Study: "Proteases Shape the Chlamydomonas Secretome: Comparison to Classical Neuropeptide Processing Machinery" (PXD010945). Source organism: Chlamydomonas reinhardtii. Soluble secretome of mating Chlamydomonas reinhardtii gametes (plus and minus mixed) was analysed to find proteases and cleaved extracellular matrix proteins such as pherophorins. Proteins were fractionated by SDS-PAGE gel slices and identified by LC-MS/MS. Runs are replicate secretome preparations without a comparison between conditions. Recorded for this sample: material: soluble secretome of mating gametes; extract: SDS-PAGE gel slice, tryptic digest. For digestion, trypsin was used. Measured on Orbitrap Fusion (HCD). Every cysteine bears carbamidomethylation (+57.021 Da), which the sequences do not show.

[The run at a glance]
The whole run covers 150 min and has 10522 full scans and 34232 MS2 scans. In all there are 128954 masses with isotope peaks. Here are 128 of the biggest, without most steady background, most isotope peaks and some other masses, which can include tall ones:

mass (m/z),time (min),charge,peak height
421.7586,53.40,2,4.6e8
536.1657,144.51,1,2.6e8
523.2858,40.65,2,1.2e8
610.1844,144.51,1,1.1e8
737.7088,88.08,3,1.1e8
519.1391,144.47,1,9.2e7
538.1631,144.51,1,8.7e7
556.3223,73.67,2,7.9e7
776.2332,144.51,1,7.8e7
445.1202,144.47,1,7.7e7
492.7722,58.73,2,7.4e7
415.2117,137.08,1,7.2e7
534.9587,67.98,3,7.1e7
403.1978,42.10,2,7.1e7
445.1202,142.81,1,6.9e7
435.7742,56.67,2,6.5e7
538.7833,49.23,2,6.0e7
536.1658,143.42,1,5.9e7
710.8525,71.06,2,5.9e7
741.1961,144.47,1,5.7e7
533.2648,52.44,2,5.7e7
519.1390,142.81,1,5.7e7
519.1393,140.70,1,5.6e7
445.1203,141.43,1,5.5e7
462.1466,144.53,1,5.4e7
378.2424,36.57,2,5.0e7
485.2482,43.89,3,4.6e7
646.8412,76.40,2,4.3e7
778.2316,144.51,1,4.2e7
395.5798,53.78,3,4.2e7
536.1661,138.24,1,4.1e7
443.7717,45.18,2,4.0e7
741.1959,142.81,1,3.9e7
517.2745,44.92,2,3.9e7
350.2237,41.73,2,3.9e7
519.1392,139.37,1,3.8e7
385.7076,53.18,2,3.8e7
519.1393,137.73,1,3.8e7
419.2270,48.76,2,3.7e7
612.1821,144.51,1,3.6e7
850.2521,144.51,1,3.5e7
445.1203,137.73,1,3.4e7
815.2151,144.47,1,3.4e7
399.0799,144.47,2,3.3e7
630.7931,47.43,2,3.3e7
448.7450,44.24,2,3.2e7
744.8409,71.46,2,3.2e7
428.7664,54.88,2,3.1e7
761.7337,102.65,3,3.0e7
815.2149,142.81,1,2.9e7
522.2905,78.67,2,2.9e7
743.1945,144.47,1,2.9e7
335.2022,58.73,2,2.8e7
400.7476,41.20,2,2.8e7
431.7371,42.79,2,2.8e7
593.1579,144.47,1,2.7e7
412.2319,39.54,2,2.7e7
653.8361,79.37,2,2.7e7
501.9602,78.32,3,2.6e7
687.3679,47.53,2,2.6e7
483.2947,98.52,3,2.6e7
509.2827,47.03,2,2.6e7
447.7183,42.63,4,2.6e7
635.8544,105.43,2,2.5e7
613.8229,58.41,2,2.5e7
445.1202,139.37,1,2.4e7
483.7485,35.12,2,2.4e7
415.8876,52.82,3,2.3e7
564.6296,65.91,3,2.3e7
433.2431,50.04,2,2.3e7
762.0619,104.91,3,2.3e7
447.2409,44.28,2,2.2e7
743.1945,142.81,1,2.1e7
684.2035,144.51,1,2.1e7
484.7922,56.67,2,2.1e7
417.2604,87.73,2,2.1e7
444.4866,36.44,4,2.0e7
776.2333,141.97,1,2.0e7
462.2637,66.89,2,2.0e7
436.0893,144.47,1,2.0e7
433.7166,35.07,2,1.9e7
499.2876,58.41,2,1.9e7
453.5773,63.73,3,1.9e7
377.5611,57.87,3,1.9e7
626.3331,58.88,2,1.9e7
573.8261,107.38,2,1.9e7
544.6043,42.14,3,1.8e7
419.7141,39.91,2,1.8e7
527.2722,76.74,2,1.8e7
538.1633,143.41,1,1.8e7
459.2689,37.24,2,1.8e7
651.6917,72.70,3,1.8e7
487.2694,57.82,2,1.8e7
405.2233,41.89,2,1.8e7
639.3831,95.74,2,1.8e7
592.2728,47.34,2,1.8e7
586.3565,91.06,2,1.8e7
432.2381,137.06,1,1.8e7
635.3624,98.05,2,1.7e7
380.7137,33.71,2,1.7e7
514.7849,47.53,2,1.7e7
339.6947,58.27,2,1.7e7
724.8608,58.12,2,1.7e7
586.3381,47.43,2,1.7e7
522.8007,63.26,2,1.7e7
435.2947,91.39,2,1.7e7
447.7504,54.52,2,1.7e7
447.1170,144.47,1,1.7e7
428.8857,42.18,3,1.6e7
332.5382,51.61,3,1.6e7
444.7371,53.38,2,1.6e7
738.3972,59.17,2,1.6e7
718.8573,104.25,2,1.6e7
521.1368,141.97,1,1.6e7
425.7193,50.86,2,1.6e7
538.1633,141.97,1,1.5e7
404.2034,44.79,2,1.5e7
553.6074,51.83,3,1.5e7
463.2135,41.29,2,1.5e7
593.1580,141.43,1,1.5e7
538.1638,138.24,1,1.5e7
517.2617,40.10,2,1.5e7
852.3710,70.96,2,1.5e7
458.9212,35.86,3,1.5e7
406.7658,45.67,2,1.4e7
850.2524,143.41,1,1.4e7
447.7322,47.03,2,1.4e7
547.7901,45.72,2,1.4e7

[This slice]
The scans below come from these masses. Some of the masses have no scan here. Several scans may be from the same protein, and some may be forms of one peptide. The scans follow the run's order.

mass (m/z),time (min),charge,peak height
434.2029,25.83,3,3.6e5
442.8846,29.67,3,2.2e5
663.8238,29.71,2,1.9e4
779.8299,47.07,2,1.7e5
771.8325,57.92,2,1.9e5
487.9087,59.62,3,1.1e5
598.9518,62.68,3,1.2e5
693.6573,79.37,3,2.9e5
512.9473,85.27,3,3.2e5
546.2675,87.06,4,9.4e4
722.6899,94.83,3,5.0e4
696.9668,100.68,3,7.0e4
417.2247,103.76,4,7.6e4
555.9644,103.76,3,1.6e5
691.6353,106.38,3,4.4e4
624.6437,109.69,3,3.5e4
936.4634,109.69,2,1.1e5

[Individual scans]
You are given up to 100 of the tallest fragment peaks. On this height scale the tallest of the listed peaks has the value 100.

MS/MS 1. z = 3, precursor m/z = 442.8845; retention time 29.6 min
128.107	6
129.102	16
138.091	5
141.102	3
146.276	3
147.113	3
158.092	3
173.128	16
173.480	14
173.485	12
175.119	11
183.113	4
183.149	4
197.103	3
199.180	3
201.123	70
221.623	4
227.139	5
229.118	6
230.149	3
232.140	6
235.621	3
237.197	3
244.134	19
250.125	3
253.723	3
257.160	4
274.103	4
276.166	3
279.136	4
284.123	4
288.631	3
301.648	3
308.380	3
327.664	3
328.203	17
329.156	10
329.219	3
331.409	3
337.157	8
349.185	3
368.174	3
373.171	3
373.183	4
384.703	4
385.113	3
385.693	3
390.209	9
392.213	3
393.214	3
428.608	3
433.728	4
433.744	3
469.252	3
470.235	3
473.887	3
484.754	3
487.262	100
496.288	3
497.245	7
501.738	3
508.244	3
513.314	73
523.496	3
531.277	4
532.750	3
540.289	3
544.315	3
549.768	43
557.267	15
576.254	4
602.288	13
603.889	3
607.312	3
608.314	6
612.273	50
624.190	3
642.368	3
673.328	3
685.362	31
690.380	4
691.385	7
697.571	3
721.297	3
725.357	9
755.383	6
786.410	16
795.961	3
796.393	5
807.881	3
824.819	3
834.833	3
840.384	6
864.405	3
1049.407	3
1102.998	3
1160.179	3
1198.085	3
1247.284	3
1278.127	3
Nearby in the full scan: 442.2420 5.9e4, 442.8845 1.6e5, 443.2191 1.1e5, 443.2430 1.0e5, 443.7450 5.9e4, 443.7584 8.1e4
Proposed peptide: DLGRDPADPNTR, probability 0.99
From: TauD/TfdA-like domain-containing protein (CHLRE_13g569500v5, A0A2K3CZK2)
Peak annotations:
158.092 → y1-NH3+
175.119 → y1+
201.123 → a2+
221.623 → b4++
229.118 → b2+
235.621 → y4-NH3++
244.134 → y4++
276.166 → y2+
279.136 → b5++
284.123 → int(DPA)
301.648 → y5++
327.664 → b6++
329.156 → int(GRD)
373.183 → y3-NH3+
385.693 → y7++
390.209 → y3+
469.252 → y4-H2O+
470.235 → y4-NH3+
487.262 → y4+
549.768 → y10++
557.267 → b5+
602.288 → y5+
673.328 → y6+
725.357 → b7+
840.384 → b8+

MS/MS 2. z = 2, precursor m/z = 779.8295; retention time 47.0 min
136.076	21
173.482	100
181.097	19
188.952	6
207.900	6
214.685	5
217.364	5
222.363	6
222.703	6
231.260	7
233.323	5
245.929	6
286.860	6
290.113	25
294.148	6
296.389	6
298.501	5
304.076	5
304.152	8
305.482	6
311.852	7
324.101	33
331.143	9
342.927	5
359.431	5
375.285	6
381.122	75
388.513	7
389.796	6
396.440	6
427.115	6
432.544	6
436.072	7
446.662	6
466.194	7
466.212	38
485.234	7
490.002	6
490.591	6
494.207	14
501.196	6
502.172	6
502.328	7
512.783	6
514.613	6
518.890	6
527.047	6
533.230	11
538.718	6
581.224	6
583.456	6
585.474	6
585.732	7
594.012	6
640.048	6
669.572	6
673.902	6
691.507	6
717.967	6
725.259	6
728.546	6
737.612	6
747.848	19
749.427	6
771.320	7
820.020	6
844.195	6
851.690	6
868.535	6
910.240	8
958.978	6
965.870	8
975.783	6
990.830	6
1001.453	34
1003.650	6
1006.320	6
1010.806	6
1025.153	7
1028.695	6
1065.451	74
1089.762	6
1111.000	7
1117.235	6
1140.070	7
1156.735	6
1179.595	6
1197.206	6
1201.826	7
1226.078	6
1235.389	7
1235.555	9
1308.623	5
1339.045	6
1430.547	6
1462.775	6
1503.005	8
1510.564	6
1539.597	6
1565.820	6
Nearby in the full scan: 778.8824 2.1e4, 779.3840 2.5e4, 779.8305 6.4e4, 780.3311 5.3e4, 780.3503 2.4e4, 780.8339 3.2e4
Proposed peptide: YCGIPSSNVDGDM[Oxidation]K, probability 0.90
From: Uncharacterized protein (CHLRE_09g406600v5, A8J7S1)
Peak annotations:
136.076 → imm(Y)
294.148 → y2+
324.101 → b2+
331.143 → int(CGI)
381.122 → b3+
466.194 → y4+
466.212 → a4+
485.234 → int(PSSNV)
494.207 → b4+
533.230 → y10++
581.224 → y5+
771.320 → precursor-NH3++
1001.453 → y10-CH4SO+
1065.451 → y10+
1235.555 → y12+

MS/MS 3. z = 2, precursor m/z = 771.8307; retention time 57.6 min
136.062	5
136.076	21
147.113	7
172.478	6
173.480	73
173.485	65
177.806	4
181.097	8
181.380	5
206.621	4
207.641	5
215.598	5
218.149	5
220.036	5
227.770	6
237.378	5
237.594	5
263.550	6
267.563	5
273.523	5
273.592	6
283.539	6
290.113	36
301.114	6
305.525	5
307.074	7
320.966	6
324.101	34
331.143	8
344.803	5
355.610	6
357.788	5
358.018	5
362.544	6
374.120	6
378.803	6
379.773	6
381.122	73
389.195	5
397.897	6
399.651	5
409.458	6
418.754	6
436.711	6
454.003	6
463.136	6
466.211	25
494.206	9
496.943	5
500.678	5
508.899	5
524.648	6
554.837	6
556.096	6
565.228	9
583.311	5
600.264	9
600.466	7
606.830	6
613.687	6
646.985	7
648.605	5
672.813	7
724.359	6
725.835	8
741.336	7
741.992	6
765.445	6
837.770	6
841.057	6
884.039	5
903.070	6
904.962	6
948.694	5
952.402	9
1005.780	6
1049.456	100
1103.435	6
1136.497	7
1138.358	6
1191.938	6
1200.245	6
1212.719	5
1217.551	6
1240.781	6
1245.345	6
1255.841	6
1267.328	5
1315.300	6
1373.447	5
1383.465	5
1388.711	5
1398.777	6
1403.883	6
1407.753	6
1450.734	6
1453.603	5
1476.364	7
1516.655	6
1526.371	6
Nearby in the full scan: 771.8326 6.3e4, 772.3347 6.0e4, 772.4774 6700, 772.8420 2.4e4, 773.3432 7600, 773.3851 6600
Compared with scan 2, this peptide measures about 16.00 Da lighter. The peaks in common include scan 2's b2+, b3+ and b4+. Moved by the same mass: that scan's y5+ to 565.228, y10+ to 1049.456.
Proposed peptide: YCGIPSSNVDGDMK, probability 0.90
From: Uncharacterized protein (CHLRE_09g406600v5, A8J7S1)
Peak annotations:
136.076 → imm(Y)
147.113 → y1+
324.101 → b2+
331.143 → int(CGI)
381.122 → b3+
466.211 → a4+
494.206 → b4+
565.228 → y5+
600.264 → int(PSSNVD)
952.402 → y9+
1049.456 → y10+

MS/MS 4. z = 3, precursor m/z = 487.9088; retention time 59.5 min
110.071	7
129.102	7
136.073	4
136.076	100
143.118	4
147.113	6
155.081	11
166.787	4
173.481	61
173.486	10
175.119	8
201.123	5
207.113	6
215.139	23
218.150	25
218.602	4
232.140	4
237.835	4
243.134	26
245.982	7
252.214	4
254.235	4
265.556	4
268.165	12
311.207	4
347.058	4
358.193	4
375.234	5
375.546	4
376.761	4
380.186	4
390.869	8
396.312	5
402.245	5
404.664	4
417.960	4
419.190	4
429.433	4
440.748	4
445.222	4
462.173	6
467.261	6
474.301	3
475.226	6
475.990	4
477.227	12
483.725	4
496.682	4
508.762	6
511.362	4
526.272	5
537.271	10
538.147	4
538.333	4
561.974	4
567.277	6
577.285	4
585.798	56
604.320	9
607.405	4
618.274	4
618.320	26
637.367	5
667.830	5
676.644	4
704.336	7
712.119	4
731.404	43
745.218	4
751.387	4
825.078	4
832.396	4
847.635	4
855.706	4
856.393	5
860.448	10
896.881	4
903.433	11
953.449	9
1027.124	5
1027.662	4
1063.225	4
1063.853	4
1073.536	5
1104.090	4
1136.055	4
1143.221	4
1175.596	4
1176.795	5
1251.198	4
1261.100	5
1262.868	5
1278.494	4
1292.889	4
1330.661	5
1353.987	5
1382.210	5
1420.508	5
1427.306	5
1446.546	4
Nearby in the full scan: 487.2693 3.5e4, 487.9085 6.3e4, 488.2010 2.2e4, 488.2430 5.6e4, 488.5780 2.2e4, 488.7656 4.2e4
Proposed peptide: GAYPGLAQHFSDAK, probability 0.99
From: C-CAP/cofactor C-like domain-containing protein (CHLRE_06g293250v5, A0A2K3DQJ6)
Peak annotations:
110.071 → imm(H)
129.102 → y1-H2O+
136.076 → imm(Y)
147.113 → y1+
201.123 → y2-NH3+
218.150 → y2+
268.165 → int(PGL)
390.869 → y11+++
445.222 → y12+++
467.261 → int(PGLAQ)
508.762 → y9++
537.271 → y10++
567.277 → y5+
577.285 → y11-NH3++
585.798 → y11++
604.320 → int(PGLAQH)
704.336 → y6+
832.396 → y7+
903.433 → y8+
1073.536 → y10+
Likely interfering peptide: IEISELNR, charge 2, m/z 487.27; its peaks: y1+ 175.119, b2+ 243.134, y3+ 402.245, y5+ 618.320, y6+ 731.404, y7+ 860.448

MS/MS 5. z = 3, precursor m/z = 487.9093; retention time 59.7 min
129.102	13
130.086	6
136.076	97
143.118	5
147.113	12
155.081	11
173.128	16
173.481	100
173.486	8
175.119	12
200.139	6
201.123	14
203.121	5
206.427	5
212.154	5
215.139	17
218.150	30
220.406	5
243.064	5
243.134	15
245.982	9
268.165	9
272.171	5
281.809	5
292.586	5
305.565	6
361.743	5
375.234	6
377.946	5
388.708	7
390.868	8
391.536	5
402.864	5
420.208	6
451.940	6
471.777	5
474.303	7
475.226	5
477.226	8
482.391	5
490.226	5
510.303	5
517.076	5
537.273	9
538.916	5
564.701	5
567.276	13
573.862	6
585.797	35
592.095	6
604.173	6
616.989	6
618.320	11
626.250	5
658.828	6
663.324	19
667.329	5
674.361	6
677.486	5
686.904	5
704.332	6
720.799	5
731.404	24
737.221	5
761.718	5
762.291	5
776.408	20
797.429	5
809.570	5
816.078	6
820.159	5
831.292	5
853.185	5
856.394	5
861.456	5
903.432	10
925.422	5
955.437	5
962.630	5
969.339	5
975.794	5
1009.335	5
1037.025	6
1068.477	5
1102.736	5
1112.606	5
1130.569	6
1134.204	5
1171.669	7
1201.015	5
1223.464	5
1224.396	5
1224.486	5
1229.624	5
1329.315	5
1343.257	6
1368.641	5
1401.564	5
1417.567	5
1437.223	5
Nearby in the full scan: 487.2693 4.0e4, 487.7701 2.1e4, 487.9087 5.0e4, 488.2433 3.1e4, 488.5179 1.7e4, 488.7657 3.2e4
Same precursor as scan 4 and at about the same time. The peaks in common include scan 4's y1+, y2+, y5+, y6+, y8+, y10++, y11++ and y11+++.
Proposed peptide: GAYPGLAQHFSDAK, probability 0.99
From: C-CAP/cofactor C-like domain-containing protein (CHLRE_06g293250v5, A0A2K3DQJ6)
Peak annotations:
129.102 → y1-H2O+
130.086 → y1-NH3+
136.076 → imm(Y)
147.113 → y1+
200.139 → y2-H2O+
201.123 → y2-NH3+
218.150 → y2+
268.165 → int(PGL)
390.868 → y11+++
420.208 → y4+
537.273 → y10++
567.276 → y5+
585.797 → y11++
667.329 → y12++
704.332 → y6+
903.432 → y8+

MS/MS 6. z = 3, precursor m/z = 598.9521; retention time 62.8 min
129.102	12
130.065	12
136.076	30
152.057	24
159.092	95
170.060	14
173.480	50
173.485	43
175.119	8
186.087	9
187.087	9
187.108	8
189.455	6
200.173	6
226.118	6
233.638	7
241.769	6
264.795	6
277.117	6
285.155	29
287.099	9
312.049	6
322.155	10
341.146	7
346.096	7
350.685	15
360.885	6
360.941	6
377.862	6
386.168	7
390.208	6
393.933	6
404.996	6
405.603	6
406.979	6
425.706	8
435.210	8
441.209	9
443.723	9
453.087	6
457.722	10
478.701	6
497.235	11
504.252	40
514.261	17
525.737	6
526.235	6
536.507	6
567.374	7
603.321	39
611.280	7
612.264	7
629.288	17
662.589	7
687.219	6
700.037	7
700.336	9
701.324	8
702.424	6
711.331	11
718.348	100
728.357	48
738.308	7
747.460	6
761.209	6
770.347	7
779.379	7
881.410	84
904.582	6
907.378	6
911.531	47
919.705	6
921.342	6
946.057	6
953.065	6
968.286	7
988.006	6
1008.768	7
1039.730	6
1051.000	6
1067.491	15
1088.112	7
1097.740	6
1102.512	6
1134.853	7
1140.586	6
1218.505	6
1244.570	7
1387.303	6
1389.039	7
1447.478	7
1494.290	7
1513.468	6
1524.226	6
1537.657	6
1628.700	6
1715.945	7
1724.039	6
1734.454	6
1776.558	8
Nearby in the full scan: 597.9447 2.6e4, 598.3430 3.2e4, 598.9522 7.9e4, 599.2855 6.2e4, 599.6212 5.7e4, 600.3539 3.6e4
Proposed peptide: VDKNGN[Deamidated]VWYDVNNTR, probability 0.50; VDKN[Deamidated]GNVWYDVNNTR, probability 0.45
The site of the modification is ambiguous.
From: Uncharacterized protein (CHLRE_09g406600v5, A8J7S1)
Peak annotations for the first candidate:
136.076 → imm(Y)
159.092 → imm(W)
175.119 → y1+
187.108 → a2+
287.099 → int(NGN[Deamidated])
386.168 → int(NGN[Deamidated]V)
390.208 → y3+
441.209 → y7++
457.722 → b8++
497.235 → b5-NH3+
504.252 → y4+
514.261 → b5+
525.737 → y8-NH3++
526.235 → y8-NH3++ iso1
603.321 → y5+
611.280 → b6-H2O+
612.264 → b6-NH3+
629.288 → b6+
700.336 → y6-H2O+
701.324 → y6-NH3+
711.331 → b7-NH3+
718.348 → y6+
728.357 → b7+
881.410 → y7+
1067.491 → y8+

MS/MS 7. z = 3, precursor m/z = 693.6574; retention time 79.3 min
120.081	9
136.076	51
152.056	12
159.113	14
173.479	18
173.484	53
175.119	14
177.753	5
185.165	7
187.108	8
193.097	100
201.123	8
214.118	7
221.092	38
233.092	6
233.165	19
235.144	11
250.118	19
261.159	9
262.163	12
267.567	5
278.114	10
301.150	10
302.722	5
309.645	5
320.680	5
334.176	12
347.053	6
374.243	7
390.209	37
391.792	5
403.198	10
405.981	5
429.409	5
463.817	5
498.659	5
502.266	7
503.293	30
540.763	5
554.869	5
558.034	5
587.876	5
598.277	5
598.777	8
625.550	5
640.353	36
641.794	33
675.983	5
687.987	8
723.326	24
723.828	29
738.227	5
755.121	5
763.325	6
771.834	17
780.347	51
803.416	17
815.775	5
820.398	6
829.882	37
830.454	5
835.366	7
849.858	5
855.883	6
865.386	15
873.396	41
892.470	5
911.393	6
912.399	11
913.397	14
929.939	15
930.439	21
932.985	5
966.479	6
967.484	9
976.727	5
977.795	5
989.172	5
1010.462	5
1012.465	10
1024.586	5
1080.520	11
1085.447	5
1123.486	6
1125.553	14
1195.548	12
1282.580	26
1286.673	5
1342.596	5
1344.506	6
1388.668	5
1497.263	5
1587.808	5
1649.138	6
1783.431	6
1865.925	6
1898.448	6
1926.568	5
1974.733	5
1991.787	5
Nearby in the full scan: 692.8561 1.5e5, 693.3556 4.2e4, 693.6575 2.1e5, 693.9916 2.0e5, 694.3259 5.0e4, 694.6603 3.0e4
Proposed peptide: GYLSVNYSDNYYHLSQR, probability 0.99
From: TauD/TfdA-like domain-containing protein (CHLRE_13g569500v5, A0A2K3CZK2)
Peak annotations:
136.076 → imm(Y)
159.113 → int(SV-CO)
175.119 → y1+
187.108 → int(SV)
193.097 → a2+
201.123 → int(LS)
214.118 → int(VN)
221.092 → b2+
250.118 → int(NY-CO)
278.114 → int(NY)
301.150 → int(SVN)
320.680 → y5++
334.176 → b3+
390.209 → y3+
403.198 → b4-H2O+
502.266 → b5-H2O+
503.293 → y4+
540.763 → y8++
598.277 → y9++
640.353 → y5+
641.794 → y10++
687.987 → precursor-NH3+++
723.326 → y11++
723.828 → y11++ iso1
771.834 → y12-NH3++
780.347 → y12++
803.416 → y6+
829.882 → y13++
873.396 → y14++
929.939 → y15++
930.439 → y15++ iso1
966.479 → y7+
1080.520 → y8+
1195.548 → y9+
1282.580 → y10+

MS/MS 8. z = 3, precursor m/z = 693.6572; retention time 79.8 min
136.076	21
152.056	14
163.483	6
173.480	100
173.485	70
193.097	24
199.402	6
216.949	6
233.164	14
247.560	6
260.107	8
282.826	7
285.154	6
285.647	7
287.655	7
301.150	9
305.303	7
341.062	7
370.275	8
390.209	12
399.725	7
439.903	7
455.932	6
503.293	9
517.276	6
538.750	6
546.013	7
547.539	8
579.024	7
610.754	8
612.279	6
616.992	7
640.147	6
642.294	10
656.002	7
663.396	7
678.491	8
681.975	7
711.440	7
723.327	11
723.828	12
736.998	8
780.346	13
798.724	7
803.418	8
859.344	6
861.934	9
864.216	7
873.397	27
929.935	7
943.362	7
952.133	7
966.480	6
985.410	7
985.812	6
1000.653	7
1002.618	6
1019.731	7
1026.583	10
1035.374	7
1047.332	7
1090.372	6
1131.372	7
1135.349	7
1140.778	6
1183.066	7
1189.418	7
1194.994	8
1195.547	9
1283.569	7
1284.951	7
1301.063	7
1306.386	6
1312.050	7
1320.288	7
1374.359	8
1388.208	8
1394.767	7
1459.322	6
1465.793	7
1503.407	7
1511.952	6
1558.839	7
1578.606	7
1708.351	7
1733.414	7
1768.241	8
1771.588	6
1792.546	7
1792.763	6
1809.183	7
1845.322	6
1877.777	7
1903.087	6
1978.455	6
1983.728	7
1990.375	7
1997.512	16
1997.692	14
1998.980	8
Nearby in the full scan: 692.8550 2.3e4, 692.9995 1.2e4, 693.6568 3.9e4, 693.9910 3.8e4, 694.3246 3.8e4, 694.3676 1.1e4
Same precursor as scan 7. Shared peaks include that scan's y4+, y6+, y7+, y9+, y11++, y12++, y14++ and y15++.
Proposed peptide: GYLSVNYSDNYYHLSQR, probability 0.99
From: TauD/TfdA-like domain-containing protein (CHLRE_13g569500v5, A0A2K3CZK2)
Peak annotations:
136.076 → imm(Y)
193.097 → a2+
390.209 → y3+
503.293 → y4+
723.327 → y11++
723.828 → y11++ iso1
780.346 → y12++
803.418 → y6+
873.397 → y14++
929.935 → y15++
966.480 → y7+
1195.547 → y9+

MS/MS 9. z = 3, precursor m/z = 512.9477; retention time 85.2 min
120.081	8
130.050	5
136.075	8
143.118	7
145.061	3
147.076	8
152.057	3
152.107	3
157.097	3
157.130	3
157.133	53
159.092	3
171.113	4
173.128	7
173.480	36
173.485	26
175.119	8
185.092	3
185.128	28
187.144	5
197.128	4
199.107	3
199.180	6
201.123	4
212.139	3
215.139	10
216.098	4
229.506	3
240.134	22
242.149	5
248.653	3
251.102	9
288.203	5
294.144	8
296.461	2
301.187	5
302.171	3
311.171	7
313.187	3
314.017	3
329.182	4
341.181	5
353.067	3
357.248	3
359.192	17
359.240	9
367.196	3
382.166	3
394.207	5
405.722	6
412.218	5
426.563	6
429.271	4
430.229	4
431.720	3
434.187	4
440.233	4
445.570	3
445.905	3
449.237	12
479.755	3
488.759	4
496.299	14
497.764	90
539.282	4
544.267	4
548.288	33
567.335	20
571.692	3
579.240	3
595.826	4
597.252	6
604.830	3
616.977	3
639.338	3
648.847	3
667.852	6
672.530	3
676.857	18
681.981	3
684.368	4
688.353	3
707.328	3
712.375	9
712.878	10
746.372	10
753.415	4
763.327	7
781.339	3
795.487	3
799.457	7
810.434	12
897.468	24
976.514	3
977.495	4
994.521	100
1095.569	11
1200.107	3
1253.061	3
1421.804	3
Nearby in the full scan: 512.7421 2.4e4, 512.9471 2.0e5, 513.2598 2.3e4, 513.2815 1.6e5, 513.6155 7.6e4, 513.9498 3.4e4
Proposed peptide: LAGSLTPSGWAHALR, probability 0.99
From: Uncharacterized protein (CHLRE_09g406600v5, A8J7S1)
Peak annotations:
145.061 → int(GS)
157.097 → int(PS-CO)
157.133 → a2+
159.092 → imm(W)
171.113 → int(TP-CO)
173.128 → int(SL-CO)
175.119 → y1+
185.092 → int(PS)
185.128 → b2+
187.144 → int(LT-CO)
197.128 → int(LT-H2O)
199.107 → int(TP)
201.123 → int(SL)
215.139 → int(LT)
216.098 → int(AGS)
242.149 → b3+
248.653 → y4++
288.203 → y2+
301.187 → a4+
302.171 → int(SLT)
311.171 → b4-H2O+
329.182 → b4+
359.192 → int(GSLT)
359.240 → y3+
405.722 → y7++
440.233 → y8-H2O++
449.237 → y8++
488.759 → y9-H2O++
496.299 → y4+
497.764 → y9++
539.282 → y10-H2O++
548.288 → y10++
567.335 → y5+
595.826 → y11-H2O++
604.830 → y11++
639.338 → y12-H2O++
667.852 → y13-H2O++
676.857 → y13++
712.375 → y14++
712.878 → y14++ iso1
753.415 → y6+
810.434 → y7+
897.468 → y8+
976.514 → y9-H2O+
977.495 → y9-NH3+
994.521 → y9+
1095.569 → y10+

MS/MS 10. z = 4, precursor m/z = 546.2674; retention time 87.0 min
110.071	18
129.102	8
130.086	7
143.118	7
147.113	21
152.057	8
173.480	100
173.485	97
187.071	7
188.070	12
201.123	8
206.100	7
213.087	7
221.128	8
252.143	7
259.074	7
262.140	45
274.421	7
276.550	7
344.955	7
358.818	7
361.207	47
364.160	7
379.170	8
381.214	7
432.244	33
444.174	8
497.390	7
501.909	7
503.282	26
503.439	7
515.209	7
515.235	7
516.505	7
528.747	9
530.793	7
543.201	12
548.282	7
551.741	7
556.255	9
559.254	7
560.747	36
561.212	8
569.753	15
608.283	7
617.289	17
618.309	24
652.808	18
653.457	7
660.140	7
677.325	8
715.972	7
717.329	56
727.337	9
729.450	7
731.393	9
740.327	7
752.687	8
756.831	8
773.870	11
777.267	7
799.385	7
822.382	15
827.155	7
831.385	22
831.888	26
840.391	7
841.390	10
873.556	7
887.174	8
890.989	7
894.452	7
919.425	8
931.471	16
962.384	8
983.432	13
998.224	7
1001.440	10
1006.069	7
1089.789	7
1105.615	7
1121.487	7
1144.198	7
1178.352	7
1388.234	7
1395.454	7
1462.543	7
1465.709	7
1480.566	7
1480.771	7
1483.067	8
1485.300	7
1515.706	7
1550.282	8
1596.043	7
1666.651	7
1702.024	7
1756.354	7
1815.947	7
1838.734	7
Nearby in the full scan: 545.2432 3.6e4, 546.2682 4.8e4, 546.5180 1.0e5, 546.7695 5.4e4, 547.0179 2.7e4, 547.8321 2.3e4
Proposed peptide: EM[Oxidation]FHLTPEHIAELDAAVDK, probability 0.99
From: TauD/TfdA-like domain-containing protein (CHLRE_13g569500v5, A0A2K3CZK2)
Peak annotations:
110.071 → imm(H)
129.102 → y1-H2O+
130.086 → y1-NH3+
147.113 → y1+
213.087 → b2-CH4SO+
252.143 → y5++
259.074 → b2-H2O+
262.140 → y2+
361.207 → y3+
364.160 → int(PEH)
379.170 → b6-H2O++
432.244 → y4+
503.282 → y5+
543.201 → b4-H2O+
548.282 → int(PEHIA)
560.747 → b9-H2O++
561.212 → b4+
569.753 → b9++
617.289 → b10-H2O++
618.309 → y6+
652.808 → b11-H2O++
677.325 → int(PEHIAE)
717.329 → b12-H2O++
731.393 → y7+
773.870 → b13-H2O++
831.385 → b14-H2O++
831.888 → b14-H2O++ iso1
840.391 → b14++
931.471 → y9+
983.432 → b8-H2O+
1001.440 → b8+

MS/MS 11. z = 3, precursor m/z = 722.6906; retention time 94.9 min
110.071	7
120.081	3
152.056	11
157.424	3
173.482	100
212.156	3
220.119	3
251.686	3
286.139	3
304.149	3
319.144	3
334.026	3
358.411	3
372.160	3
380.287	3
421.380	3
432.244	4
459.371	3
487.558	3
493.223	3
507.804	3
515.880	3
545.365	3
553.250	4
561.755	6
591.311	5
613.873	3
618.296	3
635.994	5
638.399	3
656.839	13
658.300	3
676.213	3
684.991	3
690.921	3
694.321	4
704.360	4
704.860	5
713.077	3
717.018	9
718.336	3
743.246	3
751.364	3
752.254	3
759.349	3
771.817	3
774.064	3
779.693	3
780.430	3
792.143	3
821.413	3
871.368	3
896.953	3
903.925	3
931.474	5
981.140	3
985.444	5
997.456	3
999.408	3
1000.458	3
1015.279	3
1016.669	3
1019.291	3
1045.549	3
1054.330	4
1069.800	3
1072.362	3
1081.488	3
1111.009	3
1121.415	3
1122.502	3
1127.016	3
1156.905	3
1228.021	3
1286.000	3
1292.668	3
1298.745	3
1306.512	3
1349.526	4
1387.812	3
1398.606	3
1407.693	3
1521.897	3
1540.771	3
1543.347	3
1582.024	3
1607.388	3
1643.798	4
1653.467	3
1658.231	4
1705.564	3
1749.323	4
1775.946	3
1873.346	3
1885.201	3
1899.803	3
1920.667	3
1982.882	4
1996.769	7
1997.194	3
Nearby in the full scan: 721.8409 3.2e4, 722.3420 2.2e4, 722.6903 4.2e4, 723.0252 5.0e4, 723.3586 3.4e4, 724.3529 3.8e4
Against scan 10, the neutral mass is about 15.99 Da lighter. The peaks in common include scan 10's y4+ and y9+. Moved by the same mass, divided by the ion's charge: that scan's b8+ to 985.444, b9++ to 561.755.
Proposed peptide: EMFHLTPEHIAELDAAVDK, probability 0.90
From: TauD/TfdA-like domain-containing protein (CHLRE_13g569500v5, A0A2K3CZK2)
Peak annotations:
110.071 → imm(H)
120.081 → imm(F)
432.244 → y4+
493.223 → b8++
561.755 → b9++
591.311 → y11++
618.296 → b10++
635.994 → y17+++
658.300 → b5+
704.360 → y13++
704.860 → y13++ iso1
717.018 → precursor-NH3+++
718.336 → b12++
759.349 → b6+
931.474 → y9+
985.444 → b8+
1122.502 → b9+

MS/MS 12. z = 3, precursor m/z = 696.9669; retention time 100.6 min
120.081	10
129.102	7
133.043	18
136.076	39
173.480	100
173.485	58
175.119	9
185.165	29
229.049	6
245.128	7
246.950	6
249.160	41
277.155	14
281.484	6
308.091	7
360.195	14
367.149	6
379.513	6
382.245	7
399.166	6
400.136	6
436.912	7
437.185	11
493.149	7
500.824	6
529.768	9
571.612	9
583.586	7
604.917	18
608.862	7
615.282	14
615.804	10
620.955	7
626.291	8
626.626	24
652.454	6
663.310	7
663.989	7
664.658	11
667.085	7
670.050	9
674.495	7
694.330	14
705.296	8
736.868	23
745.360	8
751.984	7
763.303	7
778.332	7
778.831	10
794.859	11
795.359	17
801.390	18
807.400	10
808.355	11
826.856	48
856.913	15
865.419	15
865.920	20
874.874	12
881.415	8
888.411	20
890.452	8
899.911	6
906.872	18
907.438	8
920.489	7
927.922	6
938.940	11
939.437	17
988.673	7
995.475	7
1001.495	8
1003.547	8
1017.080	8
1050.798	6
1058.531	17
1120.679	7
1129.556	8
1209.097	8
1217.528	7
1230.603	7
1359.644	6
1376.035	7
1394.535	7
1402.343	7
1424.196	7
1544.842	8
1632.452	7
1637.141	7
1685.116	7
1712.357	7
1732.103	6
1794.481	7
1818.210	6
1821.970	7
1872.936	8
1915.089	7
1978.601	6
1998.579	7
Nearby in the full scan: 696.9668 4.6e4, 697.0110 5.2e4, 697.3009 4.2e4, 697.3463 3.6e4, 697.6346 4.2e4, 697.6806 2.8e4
Proposed peptide: LYCPFNAYDHNWM[Oxidation]WR, probability 0.90
From: Uncharacterized protein (CHLRE_09g406600v5, A8J7S1)
Peak annotations:
120.081 → imm(F)
133.043 → imm(C(cam))
136.076 → imm(Y)
175.119 → y1+
249.160 → a2+
277.155 → b2+
437.185 → b3+
604.917 → y13+++
778.332 → y11++
778.831 → y11++ iso1
794.859 → y12-CH4SO++
795.359 → y12-CH4SO++ iso1
808.355 → y5+
826.856 → y12++
874.874 → y13-CH4SO++
881.415 → y6-CH4SO+
906.872 → y13++
Likely interfering peptide: VLM[Oxidation]QELETQLGHGWFER, charge 3, m/z 697.01; its peaks: b3+ 360.195, y5+ 694.330, y7+ 888.411, y8+ 1001.495, y9+ 1129.556, y10+ 1230.603, y11+ 1359.644

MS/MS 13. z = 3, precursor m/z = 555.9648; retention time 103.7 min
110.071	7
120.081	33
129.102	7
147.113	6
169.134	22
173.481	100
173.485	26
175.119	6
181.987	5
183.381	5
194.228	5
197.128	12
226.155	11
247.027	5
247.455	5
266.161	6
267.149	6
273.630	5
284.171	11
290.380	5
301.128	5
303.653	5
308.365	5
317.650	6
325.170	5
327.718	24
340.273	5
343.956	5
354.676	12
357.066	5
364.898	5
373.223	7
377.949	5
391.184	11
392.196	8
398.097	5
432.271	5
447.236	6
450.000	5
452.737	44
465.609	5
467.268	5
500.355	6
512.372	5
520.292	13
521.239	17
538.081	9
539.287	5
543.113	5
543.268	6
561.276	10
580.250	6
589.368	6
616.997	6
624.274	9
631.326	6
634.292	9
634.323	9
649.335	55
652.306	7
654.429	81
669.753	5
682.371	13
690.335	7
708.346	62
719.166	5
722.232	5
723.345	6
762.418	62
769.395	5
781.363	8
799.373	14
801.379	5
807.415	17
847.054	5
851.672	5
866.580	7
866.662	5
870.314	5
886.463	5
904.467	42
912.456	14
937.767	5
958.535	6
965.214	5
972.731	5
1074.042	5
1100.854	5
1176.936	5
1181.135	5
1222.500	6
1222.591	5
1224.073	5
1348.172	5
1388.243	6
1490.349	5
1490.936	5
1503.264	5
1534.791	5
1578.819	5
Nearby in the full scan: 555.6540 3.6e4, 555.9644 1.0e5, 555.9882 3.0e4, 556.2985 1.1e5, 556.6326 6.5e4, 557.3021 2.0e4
Proposed peptide: KPFFEIPVFNYHK, probability 0.99
From: TauD/TfdA-like domain-containing protein (CHLRE_13g569500v5, A0A2K3CZK2)
Peak annotations:
110.071 → imm(H)
120.081 → imm(F)
129.102 → y1-H2O+
147.113 → y1+
226.155 → b2+
266.161 → y2-H2O+
284.171 → y2+
325.170 → b5++
354.676 → y5++
373.223 → b3+
392.196 → int(PFF)
447.236 → y3+
452.737 → y7++
520.292 → b4+
521.239 → int(PFFE)
543.268 → y4-H2O+
561.276 → y4+
631.326 → b5-H2O+
634.323 → int(PFFEI)
649.335 → b5+
708.346 → y5+
762.418 → b6+
769.395 → y12++
807.415 → y6+
904.467 → y7+
958.535 → b8+

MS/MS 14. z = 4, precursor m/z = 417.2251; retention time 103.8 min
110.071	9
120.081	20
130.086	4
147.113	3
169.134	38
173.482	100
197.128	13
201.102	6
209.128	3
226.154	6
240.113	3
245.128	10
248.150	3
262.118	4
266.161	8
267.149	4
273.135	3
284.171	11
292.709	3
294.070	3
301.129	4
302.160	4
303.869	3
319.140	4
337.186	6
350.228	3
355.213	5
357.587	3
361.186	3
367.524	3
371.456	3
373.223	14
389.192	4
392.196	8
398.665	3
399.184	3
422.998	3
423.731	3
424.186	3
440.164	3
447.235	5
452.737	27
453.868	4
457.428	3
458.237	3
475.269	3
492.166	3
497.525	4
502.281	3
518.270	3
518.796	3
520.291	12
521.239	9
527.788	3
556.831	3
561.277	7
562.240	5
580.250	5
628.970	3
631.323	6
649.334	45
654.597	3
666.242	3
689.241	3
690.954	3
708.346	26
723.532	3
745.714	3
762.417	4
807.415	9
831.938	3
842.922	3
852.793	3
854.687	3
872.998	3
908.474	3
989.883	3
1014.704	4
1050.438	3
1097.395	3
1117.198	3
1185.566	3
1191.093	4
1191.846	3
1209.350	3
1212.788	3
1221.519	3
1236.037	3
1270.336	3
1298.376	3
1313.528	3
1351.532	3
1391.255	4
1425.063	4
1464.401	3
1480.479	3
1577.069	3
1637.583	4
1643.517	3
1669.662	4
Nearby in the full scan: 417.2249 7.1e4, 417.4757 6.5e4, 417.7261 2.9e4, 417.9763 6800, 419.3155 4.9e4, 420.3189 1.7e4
Same neutral mass as scan 13, in a different charge state and at about the same time. The peaks in common include that scan's b6+, y1+, y2+, y3+, y4+, y5+, y6+ and y7++.
Proposed peptide: KPFFEIPVFNYHK, probability 0.99
From: TauD/TfdA-like domain-containing protein (CHLRE_13g569500v5, A0A2K3CZK2)
Peak annotations:
110.071 → imm(H)
120.081 → imm(F)
130.086 → y1-NH3+
147.113 → y1+
209.128 → b2-NH3+
226.154 → b2+
266.161 → y2-H2O+
284.171 → y2+
302.160 → y7+++
355.213 → b3-H2O+
361.186 → int(VFN)
373.223 → b3+
392.196 → int(PFF)
424.186 → int(FFE)
447.235 → y3+
452.737 → y7++
458.237 → int(PVFN)
502.281 → b4-H2O+
520.291 → b4+
521.239 → int(PFFE)
561.277 → y4+
562.240 → int(FNYH)
631.323 → b5-H2O+
649.334 → b5+
708.346 → y5+
762.417 → b6+
807.415 → y6+

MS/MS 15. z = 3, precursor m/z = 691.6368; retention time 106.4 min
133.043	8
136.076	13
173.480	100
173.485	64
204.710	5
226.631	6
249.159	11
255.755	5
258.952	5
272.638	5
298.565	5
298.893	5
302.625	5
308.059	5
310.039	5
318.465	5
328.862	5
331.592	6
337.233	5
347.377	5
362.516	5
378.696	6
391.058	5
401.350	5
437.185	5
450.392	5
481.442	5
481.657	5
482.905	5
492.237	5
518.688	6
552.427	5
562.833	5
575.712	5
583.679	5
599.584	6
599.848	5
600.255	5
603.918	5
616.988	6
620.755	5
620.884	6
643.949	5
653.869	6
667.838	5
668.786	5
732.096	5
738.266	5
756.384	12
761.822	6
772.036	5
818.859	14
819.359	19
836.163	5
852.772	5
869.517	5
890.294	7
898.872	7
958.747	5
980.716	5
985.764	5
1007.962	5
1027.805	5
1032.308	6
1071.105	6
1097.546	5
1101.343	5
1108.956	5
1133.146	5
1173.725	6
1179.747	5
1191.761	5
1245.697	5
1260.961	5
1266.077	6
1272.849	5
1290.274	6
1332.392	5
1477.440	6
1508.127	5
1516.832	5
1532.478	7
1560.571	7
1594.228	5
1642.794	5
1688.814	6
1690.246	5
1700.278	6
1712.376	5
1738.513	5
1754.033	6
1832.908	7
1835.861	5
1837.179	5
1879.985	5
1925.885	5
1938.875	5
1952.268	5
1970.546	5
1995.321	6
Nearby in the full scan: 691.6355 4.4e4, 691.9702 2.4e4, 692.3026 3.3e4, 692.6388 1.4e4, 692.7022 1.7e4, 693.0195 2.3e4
Relative to scan 12, this peptide measures about 15.99 Da lighter. The peaks in common include scan 12's b3+. Shifted by that mass, divided by the ion's charge: scan 12's y12++ to 818.859, y13++ to 898.872, y13+++ to 599.584.
Proposed peptide: LYCPFNAYDHNWMWR, probability 0.60
From: Uncharacterized protein (CHLRE_09g406600v5, A8J7S1), if the peptide is right
Peak annotations:
133.043 → imm(C(cam))
136.076 → imm(Y)
249.159 → a2+
437.185 → b3+
492.237 → y3+
599.584 → y13+++
761.822 → y11-NH3++
818.859 → y12++
819.359 → y12++ iso1
898.872 → y13++

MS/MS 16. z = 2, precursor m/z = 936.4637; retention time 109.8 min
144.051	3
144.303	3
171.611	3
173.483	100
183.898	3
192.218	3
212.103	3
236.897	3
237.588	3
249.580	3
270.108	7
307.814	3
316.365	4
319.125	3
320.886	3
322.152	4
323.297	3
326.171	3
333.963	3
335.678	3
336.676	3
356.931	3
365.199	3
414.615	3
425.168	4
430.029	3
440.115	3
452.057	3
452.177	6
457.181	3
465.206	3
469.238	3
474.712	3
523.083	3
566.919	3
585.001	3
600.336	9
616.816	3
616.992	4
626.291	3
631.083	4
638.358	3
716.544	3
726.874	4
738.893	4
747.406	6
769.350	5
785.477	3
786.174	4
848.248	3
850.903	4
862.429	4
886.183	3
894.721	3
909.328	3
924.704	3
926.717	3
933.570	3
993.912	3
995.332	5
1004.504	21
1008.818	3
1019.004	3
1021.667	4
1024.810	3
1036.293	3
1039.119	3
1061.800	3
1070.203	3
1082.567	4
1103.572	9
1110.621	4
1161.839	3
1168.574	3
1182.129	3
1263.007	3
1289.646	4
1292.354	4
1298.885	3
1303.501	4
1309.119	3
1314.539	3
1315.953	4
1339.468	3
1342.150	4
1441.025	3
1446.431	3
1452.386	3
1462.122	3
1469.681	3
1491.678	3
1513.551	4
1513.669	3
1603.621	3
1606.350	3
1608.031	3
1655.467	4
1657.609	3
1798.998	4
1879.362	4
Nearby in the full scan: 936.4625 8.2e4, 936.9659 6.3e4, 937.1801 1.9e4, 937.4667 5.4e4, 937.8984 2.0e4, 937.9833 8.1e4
Proposed peptide: IEGPDAWVAADFPNLEK, probability 0.90
From: TauD/TfdA-like domain-containing protein (CHLRE_13g569500v5, A0A2K3CZK2)
Peak annotations:
600.336 → y5+
747.406 → y6+
769.350 → b7+
862.429 → y7+
1004.504 → y9+
1103.572 → y10+
1289.646 → y11+

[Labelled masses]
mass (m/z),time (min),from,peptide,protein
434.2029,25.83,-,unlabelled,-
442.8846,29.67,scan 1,DLGRDPADPNTR,TauD/TfdA-like domain-containing protein (A0A2K3CZK2)
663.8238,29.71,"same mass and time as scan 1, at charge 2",DLGRDPADPNTR,TauD/TfdA-like domain-containing protein (A0A2K3CZK2)
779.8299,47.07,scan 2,YCGIPSSNVDGDM[Oxidation]K,Uncharacterized protein (A8J7S1)
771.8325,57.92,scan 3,YCGIPSSNVDGDMK,Uncharacterized protein (A8J7S1)
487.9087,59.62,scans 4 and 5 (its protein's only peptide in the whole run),GAYPGLAQHFSDAK,C-CAP/cofactor C-like domain-containing protein (A0A2K3DQJ6) (rests on one peptide)
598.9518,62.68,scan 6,VDKNGN[Deamidated]VWYDVNNTR (site uncertain),Uncharacterized protein (A8J7S1)
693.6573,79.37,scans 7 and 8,GYLSVNYSDNYYHLSQR,TauD/TfdA-like domain-containing protein (A0A2K3CZK2)
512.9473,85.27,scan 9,LAGSLTPSGWAHALR,Uncharacterized protein (A8J7S1)
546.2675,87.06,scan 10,EM[Oxidation]FHLTPEHIAELDAAVDK,TauD/TfdA-like domain-containing protein (A0A2K3CZK2)
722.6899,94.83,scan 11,EMFHLTPEHIAELDAAVDK,TauD/TfdA-like domain-containing protein (A0A2K3CZK2)
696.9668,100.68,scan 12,LYCPFNAYDHNWM[Oxidation]WR,Uncharacterized protein (A8J7S1)
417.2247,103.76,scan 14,KPFFEIPVFNYHK,TauD/TfdA-like domain-containing protein (A0A2K3CZK2)
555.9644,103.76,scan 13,KPFFEIPVFNYHK,TauD/TfdA-like domain-containing protein (A0A2K3CZK2)
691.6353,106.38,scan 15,LYCPFNAYDHNWMWR (uncertain),"Uncharacterized protein (A8J7S1), if the peptide is right"
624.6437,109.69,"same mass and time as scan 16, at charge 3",IEGPDAWVAADFPNLEK,TauD/TfdA-like domain-containing protein (A0A2K3CZK2)
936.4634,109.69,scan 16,IEGPDAWVAADFPNLEK,TauD/TfdA-like domain-containing protein (A0A2K3CZK2)

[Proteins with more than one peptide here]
- Scans 1, 7, 8, 10, 11, 13, 14 and 16: 5 peptides of TauD/TfdA-like domain-containing protein (CHLRE_13g569500v5, A0A2K3CZK2). These scans cover residues 20-55, 138-149 and 222-251 of its 363 residues.
- Scans 2, 3, 6, 9 and 12: 4 peptides of Uncharacterized protein (CHLRE_09g406600v5, A8J7S1). These scans cover residues 34-48, 72-86, 269-283 and 319-332 of its 354 residues. Scan 15 may belong here too.